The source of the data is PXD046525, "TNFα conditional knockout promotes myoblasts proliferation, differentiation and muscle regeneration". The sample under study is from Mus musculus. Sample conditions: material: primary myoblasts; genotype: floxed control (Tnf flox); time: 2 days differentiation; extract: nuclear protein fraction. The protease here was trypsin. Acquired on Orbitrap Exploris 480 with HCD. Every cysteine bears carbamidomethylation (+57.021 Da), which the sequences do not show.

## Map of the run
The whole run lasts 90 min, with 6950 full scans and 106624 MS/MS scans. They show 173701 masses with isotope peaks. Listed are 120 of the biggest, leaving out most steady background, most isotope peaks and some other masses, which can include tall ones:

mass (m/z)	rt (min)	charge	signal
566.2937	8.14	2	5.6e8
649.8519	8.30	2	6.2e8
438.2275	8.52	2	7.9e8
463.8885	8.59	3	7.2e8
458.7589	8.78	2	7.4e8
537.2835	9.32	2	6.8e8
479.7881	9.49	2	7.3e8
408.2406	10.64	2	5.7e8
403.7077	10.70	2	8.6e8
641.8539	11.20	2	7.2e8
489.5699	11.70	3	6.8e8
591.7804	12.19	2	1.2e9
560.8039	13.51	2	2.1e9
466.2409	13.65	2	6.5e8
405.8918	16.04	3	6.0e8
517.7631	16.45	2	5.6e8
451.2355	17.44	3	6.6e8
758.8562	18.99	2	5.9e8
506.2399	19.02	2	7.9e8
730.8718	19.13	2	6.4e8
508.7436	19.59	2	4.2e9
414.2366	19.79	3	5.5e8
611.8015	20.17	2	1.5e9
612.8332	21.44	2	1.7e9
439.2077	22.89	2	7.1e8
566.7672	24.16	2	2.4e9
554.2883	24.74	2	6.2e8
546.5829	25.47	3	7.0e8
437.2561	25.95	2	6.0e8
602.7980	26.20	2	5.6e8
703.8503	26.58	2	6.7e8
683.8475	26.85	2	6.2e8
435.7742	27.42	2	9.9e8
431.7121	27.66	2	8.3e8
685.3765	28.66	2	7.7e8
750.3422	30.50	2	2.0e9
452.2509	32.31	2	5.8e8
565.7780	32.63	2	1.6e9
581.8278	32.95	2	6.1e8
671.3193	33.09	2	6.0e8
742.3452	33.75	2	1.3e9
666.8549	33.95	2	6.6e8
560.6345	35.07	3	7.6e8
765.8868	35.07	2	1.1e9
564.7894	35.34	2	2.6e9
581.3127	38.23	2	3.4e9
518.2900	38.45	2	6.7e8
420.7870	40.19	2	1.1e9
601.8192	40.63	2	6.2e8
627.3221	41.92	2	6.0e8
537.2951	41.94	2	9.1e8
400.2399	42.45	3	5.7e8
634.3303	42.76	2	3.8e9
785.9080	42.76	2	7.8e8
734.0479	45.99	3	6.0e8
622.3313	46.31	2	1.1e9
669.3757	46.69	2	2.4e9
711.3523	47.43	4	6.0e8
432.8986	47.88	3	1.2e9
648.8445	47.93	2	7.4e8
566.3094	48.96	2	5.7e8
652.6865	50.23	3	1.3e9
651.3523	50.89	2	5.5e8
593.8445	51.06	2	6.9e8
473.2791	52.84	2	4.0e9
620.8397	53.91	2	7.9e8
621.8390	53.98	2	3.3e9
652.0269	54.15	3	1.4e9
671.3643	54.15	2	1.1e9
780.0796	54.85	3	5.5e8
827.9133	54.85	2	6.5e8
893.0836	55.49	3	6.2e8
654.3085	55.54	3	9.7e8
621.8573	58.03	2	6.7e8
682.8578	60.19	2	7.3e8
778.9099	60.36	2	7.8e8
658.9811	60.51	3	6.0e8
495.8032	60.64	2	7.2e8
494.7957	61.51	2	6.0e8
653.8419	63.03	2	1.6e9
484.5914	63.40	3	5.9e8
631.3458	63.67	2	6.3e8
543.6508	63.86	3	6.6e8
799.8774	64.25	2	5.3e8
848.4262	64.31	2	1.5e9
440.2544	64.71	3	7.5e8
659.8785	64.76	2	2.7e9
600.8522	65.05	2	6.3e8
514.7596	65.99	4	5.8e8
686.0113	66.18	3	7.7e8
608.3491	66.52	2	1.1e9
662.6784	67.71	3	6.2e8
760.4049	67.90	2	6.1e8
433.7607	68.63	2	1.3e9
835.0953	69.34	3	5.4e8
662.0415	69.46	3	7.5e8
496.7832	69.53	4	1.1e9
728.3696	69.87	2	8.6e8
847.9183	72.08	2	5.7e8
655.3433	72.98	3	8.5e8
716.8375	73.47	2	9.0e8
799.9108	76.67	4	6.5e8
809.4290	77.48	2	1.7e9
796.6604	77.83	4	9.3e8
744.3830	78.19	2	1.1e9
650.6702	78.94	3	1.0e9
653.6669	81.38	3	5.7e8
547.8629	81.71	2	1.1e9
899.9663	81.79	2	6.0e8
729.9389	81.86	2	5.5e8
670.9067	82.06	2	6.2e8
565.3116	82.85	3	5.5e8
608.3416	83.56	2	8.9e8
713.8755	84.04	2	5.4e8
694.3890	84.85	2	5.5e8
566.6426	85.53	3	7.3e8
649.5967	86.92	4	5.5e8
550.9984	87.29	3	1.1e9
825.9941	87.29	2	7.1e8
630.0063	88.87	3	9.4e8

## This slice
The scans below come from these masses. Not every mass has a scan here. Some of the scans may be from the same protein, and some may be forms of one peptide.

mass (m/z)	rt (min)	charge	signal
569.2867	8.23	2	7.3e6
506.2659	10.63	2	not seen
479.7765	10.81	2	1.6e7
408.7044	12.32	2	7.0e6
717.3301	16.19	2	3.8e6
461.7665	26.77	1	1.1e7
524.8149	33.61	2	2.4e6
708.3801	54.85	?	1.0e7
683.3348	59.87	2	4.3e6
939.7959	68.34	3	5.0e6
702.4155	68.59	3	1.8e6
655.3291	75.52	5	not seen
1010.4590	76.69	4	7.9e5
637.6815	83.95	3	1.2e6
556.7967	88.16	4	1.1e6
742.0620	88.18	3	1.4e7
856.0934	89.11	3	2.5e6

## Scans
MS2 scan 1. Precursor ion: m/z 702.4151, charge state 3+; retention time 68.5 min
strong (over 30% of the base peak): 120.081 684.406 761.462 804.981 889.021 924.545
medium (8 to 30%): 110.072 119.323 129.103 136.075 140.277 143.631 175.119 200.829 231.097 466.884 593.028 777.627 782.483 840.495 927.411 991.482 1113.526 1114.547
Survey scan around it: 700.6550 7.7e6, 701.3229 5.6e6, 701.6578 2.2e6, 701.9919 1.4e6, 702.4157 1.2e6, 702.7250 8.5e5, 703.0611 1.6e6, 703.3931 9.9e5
Peaks accounted for: -
First choice: unknown

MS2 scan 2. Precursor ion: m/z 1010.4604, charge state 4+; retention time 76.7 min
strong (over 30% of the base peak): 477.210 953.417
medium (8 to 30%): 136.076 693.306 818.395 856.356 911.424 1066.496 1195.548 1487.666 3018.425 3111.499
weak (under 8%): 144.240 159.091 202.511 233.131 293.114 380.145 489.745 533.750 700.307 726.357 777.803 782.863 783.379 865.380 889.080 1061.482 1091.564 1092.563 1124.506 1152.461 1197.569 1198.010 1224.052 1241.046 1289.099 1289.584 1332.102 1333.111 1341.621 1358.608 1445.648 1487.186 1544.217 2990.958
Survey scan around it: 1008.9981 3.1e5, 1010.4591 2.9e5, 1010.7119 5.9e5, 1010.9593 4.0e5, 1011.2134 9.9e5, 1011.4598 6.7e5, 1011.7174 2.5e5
Peaks accounted for:
immonium Y	136.076
immonium W	159.091
internal YE	293.114
internal SYE	380.145
y8^2+	477.210
b8^2+	489.745
y9^2+	533.750
y6	693.306
b13^2+	782.863
b14^2+	818.395
y7	856.356
b7	865.380
b16^2+	911.424
y8	953.417
y9	1066.496
b9	1091.564
b9 13C	1092.563
y10	1195.548
b22^2+	1241.046
b23-NH3^2+	1289.099
b24-H2O^2+	1332.102
y11	1358.608
y12	1445.648
b26^2+	1487.186
First choice: GYHELHQLLTEENAGEPDSWSSLSYEIPYGDCSVR
Confidence: fairly confident, 90%

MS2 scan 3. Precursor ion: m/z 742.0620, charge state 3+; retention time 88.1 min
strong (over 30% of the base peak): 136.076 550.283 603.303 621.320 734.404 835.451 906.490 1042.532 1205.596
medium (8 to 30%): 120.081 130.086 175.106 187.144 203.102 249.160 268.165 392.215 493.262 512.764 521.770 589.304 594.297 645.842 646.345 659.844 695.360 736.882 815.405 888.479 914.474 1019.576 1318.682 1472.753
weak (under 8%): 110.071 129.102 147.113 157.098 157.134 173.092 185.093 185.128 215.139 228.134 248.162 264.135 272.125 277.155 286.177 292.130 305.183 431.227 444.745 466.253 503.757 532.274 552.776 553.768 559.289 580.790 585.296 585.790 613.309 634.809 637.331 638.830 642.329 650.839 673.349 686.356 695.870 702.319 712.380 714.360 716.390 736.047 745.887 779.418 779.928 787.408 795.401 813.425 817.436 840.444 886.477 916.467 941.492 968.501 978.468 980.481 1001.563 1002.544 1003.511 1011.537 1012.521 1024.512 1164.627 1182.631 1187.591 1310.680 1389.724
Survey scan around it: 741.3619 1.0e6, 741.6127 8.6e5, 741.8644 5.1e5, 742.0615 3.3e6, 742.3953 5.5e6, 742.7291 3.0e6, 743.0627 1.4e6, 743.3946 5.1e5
Peaks accounted for:
immonium H	110.071
immonium F	120.081
y1-H2O	129.102
y1-NH3	130.086
immonium Y	136.076
y1	147.113
internal LA-CO	157.134
internal AT	173.092
a2	175.106
b2-H2O	185.093
internal LA	185.128
internal TI-CO	187.144
b2	203.102
internal TI	215.139
internal VQ	228.134
y2	248.162
internal YL-CO	249.160
internal QY-CO	264.135
internal LAT-H2O	268.165
b3-H2O	272.125
internal YL	277.155
internal LAT	286.177
internal QY	292.130
y3	305.183
y4	392.215
y10-H2O^2+	444.745
y5	493.262
b9-H2O^2+	512.764
b9^2+	521.770
y6-H2O	532.274
y6	550.283
b10-H2O^2+	594.297
b10^2+	603.303
y7	621.320
b11-H2O^2+	650.839
b11^2+	659.844
b12-H2O^2+	686.356
b12^2+	695.360
b6	702.319
y8-H2O	716.390
y8	734.404
b13-H2O^2+	736.882
b13^2+	745.887
a7	787.408
b7	815.405
y9-H2O	817.436
y9	835.451
a8	886.477
y10-H2O	888.479
y10	906.490
b8	914.474
y11-H2O	1001.563
y11-NH3	1002.544
y19^2+	1011.537
y11	1019.576
b9-H2O	1024.512
b9	1042.532
y12-H2O	1164.627
y12	1182.631
b10-H2O	1187.591
b10	1205.596
b11	1318.682
b12	1389.724
b13-H2O	1472.753
First choice: TTSFQHLVQYLATIAGTSGTK
Confidence: confident, 99%

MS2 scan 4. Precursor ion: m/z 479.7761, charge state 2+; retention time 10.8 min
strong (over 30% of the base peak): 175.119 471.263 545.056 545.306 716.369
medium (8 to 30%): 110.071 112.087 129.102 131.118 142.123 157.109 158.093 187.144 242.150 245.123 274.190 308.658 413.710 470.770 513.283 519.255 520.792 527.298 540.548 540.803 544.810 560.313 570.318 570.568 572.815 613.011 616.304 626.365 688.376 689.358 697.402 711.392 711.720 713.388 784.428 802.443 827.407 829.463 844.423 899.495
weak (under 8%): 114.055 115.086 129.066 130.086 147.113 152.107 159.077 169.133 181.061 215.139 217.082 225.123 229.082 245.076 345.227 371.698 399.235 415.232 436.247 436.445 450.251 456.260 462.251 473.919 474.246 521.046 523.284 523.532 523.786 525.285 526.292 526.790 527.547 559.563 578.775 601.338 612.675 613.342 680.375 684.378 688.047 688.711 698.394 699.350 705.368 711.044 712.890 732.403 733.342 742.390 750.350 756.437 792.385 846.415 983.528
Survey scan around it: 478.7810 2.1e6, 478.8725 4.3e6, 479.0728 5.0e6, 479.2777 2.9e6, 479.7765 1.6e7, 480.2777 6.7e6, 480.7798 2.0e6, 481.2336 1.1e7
Peaks accounted for:
immonium R-NH3	112.087
y1-H2O	157.109
y1-NH3	158.093
y1	175.119
y2-NH3	245.123
b3	399.235
p-H2O^2+	470.770
p-NH3^2+	471.263
b4	513.283
y5	560.313
b5	626.365
b6-NH3	680.375
y6	689.358
b6	697.402
a7	756.437
b7	784.428
y7	802.443
First choice: RLENLASR
Confidence: confident, 99%

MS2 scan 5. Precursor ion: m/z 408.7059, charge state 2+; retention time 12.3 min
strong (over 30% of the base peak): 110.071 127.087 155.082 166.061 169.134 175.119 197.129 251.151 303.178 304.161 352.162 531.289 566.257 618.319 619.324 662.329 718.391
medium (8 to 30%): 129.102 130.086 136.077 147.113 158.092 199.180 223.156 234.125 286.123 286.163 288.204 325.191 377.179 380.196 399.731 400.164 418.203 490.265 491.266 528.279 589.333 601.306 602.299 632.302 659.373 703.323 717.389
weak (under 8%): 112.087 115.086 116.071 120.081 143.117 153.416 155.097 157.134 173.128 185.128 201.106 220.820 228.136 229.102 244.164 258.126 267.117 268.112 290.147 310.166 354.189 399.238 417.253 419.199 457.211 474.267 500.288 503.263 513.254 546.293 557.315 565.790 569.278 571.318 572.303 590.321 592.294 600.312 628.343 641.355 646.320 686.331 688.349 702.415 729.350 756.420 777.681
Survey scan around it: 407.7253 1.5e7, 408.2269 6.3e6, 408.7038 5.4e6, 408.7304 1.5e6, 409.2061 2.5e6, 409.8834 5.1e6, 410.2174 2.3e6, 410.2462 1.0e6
Peaks accounted for:
immonium R-NH3	112.087
a2	127.087
b2	155.082
y1-NH3	158.092
y1	175.119
a3	258.126
b3-H2O	268.112
b3	286.123
y2	303.178
y6^2+	380.196
y3	418.203
internal PMLD	457.211
y4	531.289
y5	662.329
First choice: GPMLDQR
Confidence: tentative, 50%
Not ruled out: GPMIDQR, tentative, 50%
Mass alone cannot separate the I and L versions.

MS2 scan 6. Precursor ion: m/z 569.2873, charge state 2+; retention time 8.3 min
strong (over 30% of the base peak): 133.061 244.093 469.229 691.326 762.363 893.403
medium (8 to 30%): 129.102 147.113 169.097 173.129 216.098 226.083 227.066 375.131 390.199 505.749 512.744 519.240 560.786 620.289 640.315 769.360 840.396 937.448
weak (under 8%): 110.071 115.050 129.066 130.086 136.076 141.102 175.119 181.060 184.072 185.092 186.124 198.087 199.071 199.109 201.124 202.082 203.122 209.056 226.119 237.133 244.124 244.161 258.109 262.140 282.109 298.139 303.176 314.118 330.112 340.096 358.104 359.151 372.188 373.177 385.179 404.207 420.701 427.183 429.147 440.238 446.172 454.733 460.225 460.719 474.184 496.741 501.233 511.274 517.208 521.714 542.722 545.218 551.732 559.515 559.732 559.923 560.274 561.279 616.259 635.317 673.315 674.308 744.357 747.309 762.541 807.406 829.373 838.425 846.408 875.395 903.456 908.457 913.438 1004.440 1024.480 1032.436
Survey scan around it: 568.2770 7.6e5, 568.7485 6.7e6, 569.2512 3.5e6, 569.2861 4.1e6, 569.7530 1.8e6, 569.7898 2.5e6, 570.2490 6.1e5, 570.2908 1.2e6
Peaks accounted for:
immonium H	110.071
a2	173.129
y1	175.119
b2	201.124
internal PAE	298.139
y2	303.176
y6^2+	385.179
y7^2+	420.701
internal PAEE	427.183
y3	440.238
y8-H2O^2+	460.225
y8-NH3^2+	460.719
y8^2+	469.229
y4	511.274
y9^2+	512.744
y5	640.315
y6	769.360
y7	840.396
y8	937.448
y9	1024.480
First choice: LSPAEEAHQR
Confidence: confident, 99%
Further peaks fit a co-eluting peptide: DQMAATEQDK/2 at m/z 568.75, with y1 147.113, b2 244.093, y2 262.140, b3 375.131, y3 390.199, b4 446.172, b5 517.208, y4 519.240, y5 620.289, y6 691.326, y7 762.363, y8 893.403

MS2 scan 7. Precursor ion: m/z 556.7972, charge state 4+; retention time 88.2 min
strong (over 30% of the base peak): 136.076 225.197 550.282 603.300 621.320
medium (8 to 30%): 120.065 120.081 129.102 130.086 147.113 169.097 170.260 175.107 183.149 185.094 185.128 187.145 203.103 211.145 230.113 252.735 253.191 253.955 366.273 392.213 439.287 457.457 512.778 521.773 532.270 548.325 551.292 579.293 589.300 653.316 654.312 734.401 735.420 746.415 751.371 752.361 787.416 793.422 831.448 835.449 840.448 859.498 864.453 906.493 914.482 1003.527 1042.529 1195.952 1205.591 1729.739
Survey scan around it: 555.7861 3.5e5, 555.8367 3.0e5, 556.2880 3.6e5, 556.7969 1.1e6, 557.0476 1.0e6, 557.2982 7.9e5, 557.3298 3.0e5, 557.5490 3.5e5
Same neutral mass as scan 3, in a different charge state and at about the same time. The peaks in common include that scan's b10^2+, y1, y4, y6, y7, y8, y9 and y10.
Peaks accounted for:
immonium F	120.081
y1-H2O	129.102
y1-NH3	130.086
immonium Y	136.076
y1	147.113
a2	175.107
b2-H2O	185.094
internal LA	185.128
b2	203.103
internal AGT	230.113
y4	392.213
b9^2+	521.773
y6-H2O	532.270
y6	550.282
b10^2+	603.300
y7	621.320
y8	734.401
b14-H2O^2+	793.422
y9	835.449
y10	906.493
b8	914.482
b9	1042.529
b10	1205.591
First choice: TTSFQHLVQYLATIAGTSGTK
Confidence: confident, 99%

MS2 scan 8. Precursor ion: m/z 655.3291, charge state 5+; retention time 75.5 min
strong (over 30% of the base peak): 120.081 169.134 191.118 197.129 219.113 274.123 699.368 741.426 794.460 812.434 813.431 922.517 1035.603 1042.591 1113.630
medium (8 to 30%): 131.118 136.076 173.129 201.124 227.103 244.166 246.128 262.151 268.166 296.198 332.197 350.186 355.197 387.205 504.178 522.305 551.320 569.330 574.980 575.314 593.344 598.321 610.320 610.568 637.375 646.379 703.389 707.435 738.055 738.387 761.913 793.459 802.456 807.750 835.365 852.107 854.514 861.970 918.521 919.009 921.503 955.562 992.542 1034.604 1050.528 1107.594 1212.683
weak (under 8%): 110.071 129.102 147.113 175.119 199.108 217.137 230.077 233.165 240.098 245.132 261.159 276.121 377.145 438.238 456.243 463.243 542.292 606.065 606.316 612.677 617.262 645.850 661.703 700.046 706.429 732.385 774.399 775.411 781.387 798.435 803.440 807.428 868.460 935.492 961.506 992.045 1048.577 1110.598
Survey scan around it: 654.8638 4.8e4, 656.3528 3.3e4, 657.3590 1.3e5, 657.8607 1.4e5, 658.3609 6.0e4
Peaks accounted for:
immonium H	110.071
immonium F	120.081
y1-H2O	129.102
y1	147.113
a2	191.118
b2	219.113
y2	244.166
b3	332.197
y7^2+	350.186
internal NDF	377.145
y5-NH3	456.243
b4	463.243
internal MEQD	504.178
y16^3+	574.980
y16^3+ 13C	575.314
y17^3+	612.677
y18^3+	661.703
y7	699.368
y19^3+	700.046
y20^3+	738.055
y20^3+ 13C	738.387
y14^2+	761.913
y8	798.435
y15^2+	812.434
b7	835.365
y16^2+	861.970
y17^2+	918.521
y9	935.492
y18^2+	992.045
y18^2+ 13C	992.542
y10	1048.577
First choice: AFLMEQDPENDFLVTSHIHLHVPEGATPK
Confidence: confident, 99%
Further peaks fit a co-eluting peptide: LCLQSIAFISR/2 at m/z 654.36, with y1 175.119, y2 262.151, b2 274.123, b3 387.205, y4 522.305, y5 593.344, y6 706.429, y7 793.459, y9 1034.604

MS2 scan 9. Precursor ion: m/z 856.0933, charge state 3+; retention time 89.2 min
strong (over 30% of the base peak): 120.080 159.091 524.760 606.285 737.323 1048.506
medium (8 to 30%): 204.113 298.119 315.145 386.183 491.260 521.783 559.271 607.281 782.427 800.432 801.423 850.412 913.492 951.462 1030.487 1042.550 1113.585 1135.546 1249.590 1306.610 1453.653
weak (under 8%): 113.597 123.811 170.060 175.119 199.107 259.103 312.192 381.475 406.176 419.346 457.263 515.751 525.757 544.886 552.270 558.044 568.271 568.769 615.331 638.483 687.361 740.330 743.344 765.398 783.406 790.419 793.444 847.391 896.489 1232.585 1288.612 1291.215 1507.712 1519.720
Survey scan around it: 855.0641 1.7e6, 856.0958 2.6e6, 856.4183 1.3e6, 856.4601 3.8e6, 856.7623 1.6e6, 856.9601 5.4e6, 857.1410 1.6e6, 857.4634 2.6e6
Peaks accounted for:
immonium F	120.080
immonium W	159.091
y1	175.119
internal PT	199.107
internal GNS	259.103
b2-NH3	298.119
internal PTI	312.192
b2	315.145
b3	386.183
y5	491.260
y10-H2O^2+	515.751
y10^2+	524.760
y11-H2O^2+	559.271
y11^2+	568.271
y11^2+ 13C	568.769
y6	606.285
y7	737.323
b7-H2O	782.427
b7-NH3	783.406
b7	800.432
y8	850.412
b8-NH3	896.489
y9	951.462
y10-H2O	1030.487
b9	1042.550
y10	1048.506
b10	1113.585
y11	1135.546
y12	1249.590
y13-H2O	1288.612
y13	1306.610
y14	1453.653
y15-NH3	1507.712
First choice: WQALSTLLEAFGNSPTIMN(+0.98)GSATR
Confidence: confident, 99%

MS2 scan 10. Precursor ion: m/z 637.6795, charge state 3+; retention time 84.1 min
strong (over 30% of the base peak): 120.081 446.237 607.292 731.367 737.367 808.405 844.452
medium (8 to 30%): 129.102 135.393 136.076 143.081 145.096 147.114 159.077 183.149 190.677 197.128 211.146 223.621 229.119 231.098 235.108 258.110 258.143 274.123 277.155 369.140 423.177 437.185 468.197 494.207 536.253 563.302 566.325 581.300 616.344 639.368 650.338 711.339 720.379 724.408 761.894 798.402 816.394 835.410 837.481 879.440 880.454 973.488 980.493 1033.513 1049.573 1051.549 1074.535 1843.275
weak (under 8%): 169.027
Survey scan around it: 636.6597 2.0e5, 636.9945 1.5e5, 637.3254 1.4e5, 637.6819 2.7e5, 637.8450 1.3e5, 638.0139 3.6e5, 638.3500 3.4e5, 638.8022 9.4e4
Peaks accounted for:
b2	159.077
y4^2+	223.621
y4	446.237
internal PLQQV	566.325
y6	616.344
b7	724.408
y7	731.367
b8	837.481
y8	844.452
y9	973.488
b10-H2O	1049.573
y10	1074.535
First choice: ASPLQQVLTELN(+0.98)GIPSSR
Confidence: fairly confident, 90%

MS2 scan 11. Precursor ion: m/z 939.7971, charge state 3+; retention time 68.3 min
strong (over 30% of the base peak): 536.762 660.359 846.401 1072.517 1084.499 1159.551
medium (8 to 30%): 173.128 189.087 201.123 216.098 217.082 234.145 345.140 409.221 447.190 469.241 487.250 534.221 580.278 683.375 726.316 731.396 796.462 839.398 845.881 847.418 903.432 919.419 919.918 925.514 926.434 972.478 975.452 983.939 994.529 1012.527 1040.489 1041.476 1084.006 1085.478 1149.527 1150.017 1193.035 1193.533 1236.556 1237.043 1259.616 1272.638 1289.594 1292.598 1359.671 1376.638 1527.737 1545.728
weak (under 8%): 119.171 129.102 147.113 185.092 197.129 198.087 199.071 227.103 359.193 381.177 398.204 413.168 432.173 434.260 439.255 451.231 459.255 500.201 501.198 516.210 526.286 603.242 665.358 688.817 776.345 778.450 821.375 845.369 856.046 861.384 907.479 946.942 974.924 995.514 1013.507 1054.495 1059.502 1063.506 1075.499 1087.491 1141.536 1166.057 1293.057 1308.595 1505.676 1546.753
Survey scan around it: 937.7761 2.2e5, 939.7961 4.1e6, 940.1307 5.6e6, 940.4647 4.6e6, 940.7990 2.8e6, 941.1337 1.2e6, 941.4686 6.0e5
Peaks accounted for:
y1-H2O	129.102
y1	147.113
a2	173.128
internal SP	185.092
internal PV	197.129
internal GTG-H2O	198.087
b2	201.123
internal GTG	216.098
internal PE	227.103
y2	234.145
b4	359.193
b5-H2O	398.204
internal PEDA	413.168
y4	434.260
internal PVIE	439.255
internal PYGE	447.190
a6	459.255
b6-H2O	469.241
b6	487.250
internal PVIES	526.286
internal PYGES	534.221
y10^2+	536.762
y11^2+	580.278
y6	660.359
b8-H2O	665.358
b8	683.375
y7	731.396
b9-H2O	778.450
b9	796.462
y16-H2O^2+	845.881
y16-NH3^2+	846.401
y17^2+	903.432
b10-H2O	907.479
b10	925.514
y18^2+	946.942
y9	975.452
b11-H2O	994.529
b11	1012.527
y10-H2O	1054.495
y20-NH3^2+	1059.502
y10	1072.517
y11-H2O	1141.536
y11	1159.551
y22^2+	1166.057
b13	1272.638
y13	1359.671
b16-H2O	1527.737
b16	1545.728
First choice: SLGTGAPVIESPYGESISPEDAPESISK
Confidence: confident, 99%
Further peaks fit a co-eluting peptide: SEQSSMSIEFGQESPEHSLAMDFSR/3 at m/z 939.41, with b2 217.082, b3 345.140, y3 409.221, b4 432.173, y8 926.434, y9 1063.506, y11 1289.594, y13 1505.676

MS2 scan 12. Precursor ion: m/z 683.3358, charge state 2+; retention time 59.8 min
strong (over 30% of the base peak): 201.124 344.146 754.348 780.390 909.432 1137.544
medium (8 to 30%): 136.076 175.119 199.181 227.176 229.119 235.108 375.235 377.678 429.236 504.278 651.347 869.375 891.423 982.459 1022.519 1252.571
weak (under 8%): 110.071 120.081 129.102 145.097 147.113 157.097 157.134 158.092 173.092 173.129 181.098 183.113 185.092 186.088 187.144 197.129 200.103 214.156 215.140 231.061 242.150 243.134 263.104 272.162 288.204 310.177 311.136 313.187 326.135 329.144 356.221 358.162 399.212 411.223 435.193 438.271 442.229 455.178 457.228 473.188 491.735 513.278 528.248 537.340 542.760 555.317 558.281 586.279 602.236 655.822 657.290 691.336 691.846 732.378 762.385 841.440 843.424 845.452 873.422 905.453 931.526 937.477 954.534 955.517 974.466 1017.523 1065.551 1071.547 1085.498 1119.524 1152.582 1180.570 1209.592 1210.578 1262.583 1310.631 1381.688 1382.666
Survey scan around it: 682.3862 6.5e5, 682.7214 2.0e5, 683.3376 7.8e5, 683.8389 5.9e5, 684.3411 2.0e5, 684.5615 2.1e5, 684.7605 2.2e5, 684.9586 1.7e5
Peaks accounted for:
immonium F	120.081
y1-NH3	158.092
y1	175.119
a2	201.124
internal IE-CO	215.140
b2	229.119
internal DD	231.061
internal IE	243.134
y2	288.204
b3-H2O	326.135
b3	344.146
internal DIE	358.162
y3	375.235
a4	429.236
b4	457.228
internal DDIE	473.188
y4	504.278
a5	558.281
b5	586.279
y5	651.347
y6-H2O	762.385
y6	780.390
y7-H2O	891.423
y7	909.432
y8	1022.519
y9-H2O	1119.524
y9	1137.544
y10	1252.571
First choice: LDDIEEFESIR
Confidence: fairly confident, 90%

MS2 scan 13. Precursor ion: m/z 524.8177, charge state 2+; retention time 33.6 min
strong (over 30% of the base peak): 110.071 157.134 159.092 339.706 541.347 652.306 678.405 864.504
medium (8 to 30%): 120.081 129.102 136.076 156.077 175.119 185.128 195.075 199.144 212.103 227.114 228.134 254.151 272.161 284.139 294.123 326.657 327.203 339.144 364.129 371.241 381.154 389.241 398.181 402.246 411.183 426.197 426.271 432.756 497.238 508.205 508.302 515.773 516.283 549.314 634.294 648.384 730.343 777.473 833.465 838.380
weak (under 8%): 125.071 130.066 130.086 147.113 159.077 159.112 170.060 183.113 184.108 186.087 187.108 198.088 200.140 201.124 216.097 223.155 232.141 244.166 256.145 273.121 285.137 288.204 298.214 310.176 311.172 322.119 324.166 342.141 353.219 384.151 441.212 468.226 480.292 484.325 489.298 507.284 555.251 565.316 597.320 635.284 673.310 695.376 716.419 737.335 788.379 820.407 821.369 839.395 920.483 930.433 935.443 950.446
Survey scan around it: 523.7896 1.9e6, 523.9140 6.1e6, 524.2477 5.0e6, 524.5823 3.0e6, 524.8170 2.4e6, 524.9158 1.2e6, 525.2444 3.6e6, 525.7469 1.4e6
Peaks accounted for:
immonium H	110.071
a2	157.134
y1	175.119
b2	185.128
a3	244.166
b3-H2O	254.151
b3	272.161
internal SVH	324.166
b4-H2O	353.219
y3	371.241
y7^2+	389.241
y8^2+	432.756
y9-H2O^2+	480.292
y4	484.325
y9^2+	489.298
y5	541.347
b6	565.316
y7	777.473
y8	864.504
First choice: ALSVHGLPVR
Confidence: confident, 99%

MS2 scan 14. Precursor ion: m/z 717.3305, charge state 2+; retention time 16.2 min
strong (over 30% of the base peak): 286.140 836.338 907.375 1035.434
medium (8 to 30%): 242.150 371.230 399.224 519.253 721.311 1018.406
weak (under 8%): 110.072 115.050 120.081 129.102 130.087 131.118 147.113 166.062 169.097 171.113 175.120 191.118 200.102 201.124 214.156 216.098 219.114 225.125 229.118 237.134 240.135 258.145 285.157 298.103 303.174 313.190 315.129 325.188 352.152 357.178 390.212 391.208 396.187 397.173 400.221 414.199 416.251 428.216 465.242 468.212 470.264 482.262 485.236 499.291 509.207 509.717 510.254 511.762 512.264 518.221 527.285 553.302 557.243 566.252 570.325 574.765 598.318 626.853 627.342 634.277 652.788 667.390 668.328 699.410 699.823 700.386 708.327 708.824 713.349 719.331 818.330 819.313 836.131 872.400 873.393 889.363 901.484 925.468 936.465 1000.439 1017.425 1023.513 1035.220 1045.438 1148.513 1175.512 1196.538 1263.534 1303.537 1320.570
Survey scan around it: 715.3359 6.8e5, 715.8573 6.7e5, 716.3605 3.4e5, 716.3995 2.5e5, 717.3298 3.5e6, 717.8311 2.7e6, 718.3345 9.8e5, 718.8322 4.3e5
Peaks accounted for:
b2	171.113
y1	175.120
internal QA	200.102
internal DL-CO	201.124
internal LQ-CO	214.156
internal SQ	216.098
internal DL	229.118
internal LQ	242.150
a3	258.145
b3	286.140
y2	303.174
internal LQA	313.190
internal QAD	315.129
y6-H2O^2+	352.152
internal DLQ	357.178
a4	371.230
y3	390.212
b4	399.224
internal GDLQ	414.199
internal DLQA	428.216
a5	499.291
y9-H2O^2+	509.207
b5-NH3	510.254
y9^2+	518.221
y4	519.253
b5	527.285
y10-NH3^2+	566.252
a6	570.325
y10^2+	574.765
b6	598.318
y5	634.277
p-H2O^2+	708.327
p-NH3^2+	708.824
b7	713.349
y6	721.311
y7-H2O	818.330
y7-NH3	819.313
y7	836.338
y8-H2O	889.363
y8	907.375
y9-H2O	1017.425
y9-NH3	1018.406
y9	1035.434
y10	1148.513
y11	1263.534
y12-NH3	1303.537
y12	1320.570
First choice: LGDLQADSDESQR
Confidence: confident, 99%

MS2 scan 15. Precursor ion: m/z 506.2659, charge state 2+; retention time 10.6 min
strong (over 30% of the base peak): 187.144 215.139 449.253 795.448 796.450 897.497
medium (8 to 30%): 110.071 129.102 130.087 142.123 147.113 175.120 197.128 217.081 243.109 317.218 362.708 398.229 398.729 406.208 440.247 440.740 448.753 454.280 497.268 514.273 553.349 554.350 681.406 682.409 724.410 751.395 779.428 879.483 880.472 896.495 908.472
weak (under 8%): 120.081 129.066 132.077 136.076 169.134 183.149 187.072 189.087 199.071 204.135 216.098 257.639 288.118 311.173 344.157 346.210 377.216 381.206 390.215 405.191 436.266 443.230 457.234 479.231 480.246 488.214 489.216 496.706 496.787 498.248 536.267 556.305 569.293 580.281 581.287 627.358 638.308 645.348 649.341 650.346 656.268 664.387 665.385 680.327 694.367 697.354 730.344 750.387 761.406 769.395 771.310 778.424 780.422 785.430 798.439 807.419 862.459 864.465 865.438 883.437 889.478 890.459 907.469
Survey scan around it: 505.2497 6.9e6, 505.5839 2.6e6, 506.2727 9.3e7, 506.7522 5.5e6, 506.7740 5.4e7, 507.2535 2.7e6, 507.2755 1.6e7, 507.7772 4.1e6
Peaks accounted for:
immonium H	110.071
y1	175.120
a2	189.087
b2-H2O	199.071
b2	217.081
y4^2+	257.639
b3	288.118
y6^2+	362.708
y3	377.216
y7^2+	398.229
b5-H2O	480.246
p-H2O^2+	497.268
b5	498.248
y4	514.273
y5	627.358
y6	724.410
y7-NH3	778.424
y7	795.448
First choice: TDAPIHTTR
Confidence: tentative, 50%
Not ruled out: TDAPLHTTR, tentative, 50%
Mass alone cannot separate the I and L versions.

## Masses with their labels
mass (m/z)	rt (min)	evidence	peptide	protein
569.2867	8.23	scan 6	LSPAEEAHQR	a variant or close relative of Myo18a
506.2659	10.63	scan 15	TDAPIHTTR (I or L uncertain)	Cdkn2aip (or a close relative)
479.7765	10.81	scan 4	RLENLASR	Myo18a
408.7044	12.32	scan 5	GPMLDQR (I or L uncertain)	Cstf2 (or a close relative)
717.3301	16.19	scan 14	LGDLQADSDESQR	Myo18a
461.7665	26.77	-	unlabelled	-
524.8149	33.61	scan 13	ALSVHGLPVR	Riox1
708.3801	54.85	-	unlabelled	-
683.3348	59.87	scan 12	LDDIEEFESIR	Cdc26
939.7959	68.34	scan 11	SLGTGAPVIESPYGESISPEDAPESISK	Cstf2
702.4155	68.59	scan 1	unlabelled	-
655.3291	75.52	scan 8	AFLMEQDPENDFLVTSHIHLHVPEGATPK	Lonp1
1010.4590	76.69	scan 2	GYHELHQLLTEENAGEPDSWSSLSYEIPYGDCSVR	Akap13
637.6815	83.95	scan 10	ASPLQQVLTELN(+0.98)GIPSSR	Riox1
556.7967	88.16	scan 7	TTSFQHLVQYLATIAGTSGTK	Myo18a
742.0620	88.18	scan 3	TTSFQHLVQYLATIAGTSGTK	Myo18a
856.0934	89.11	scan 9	WQALSTLLEAFGNSPTIMN(+0.98)GSATR	Myo18a

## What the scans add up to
- Scans 3, 4, 6, 7, 9 and 14: 5 peptides of Unconventional myosin-XVIIIa (Myo18a, Q9JMH9) or of its close relatives.
- Scans 5 and 11: 2 peptides of Cleavage stimulation factor subunit 2 (Cstf2, Q8BIQ5). These scans cover residues 103-130 and 392-398 of its 580 residues. 1 of the peptides could also come from a close relative.
- Scans 10 and 13: 2 peptides of Ribosomal oxygenase 1 (Riox1, Q9JJF3). These scans cover residues 144-161 and 482-491 of its 603 residues.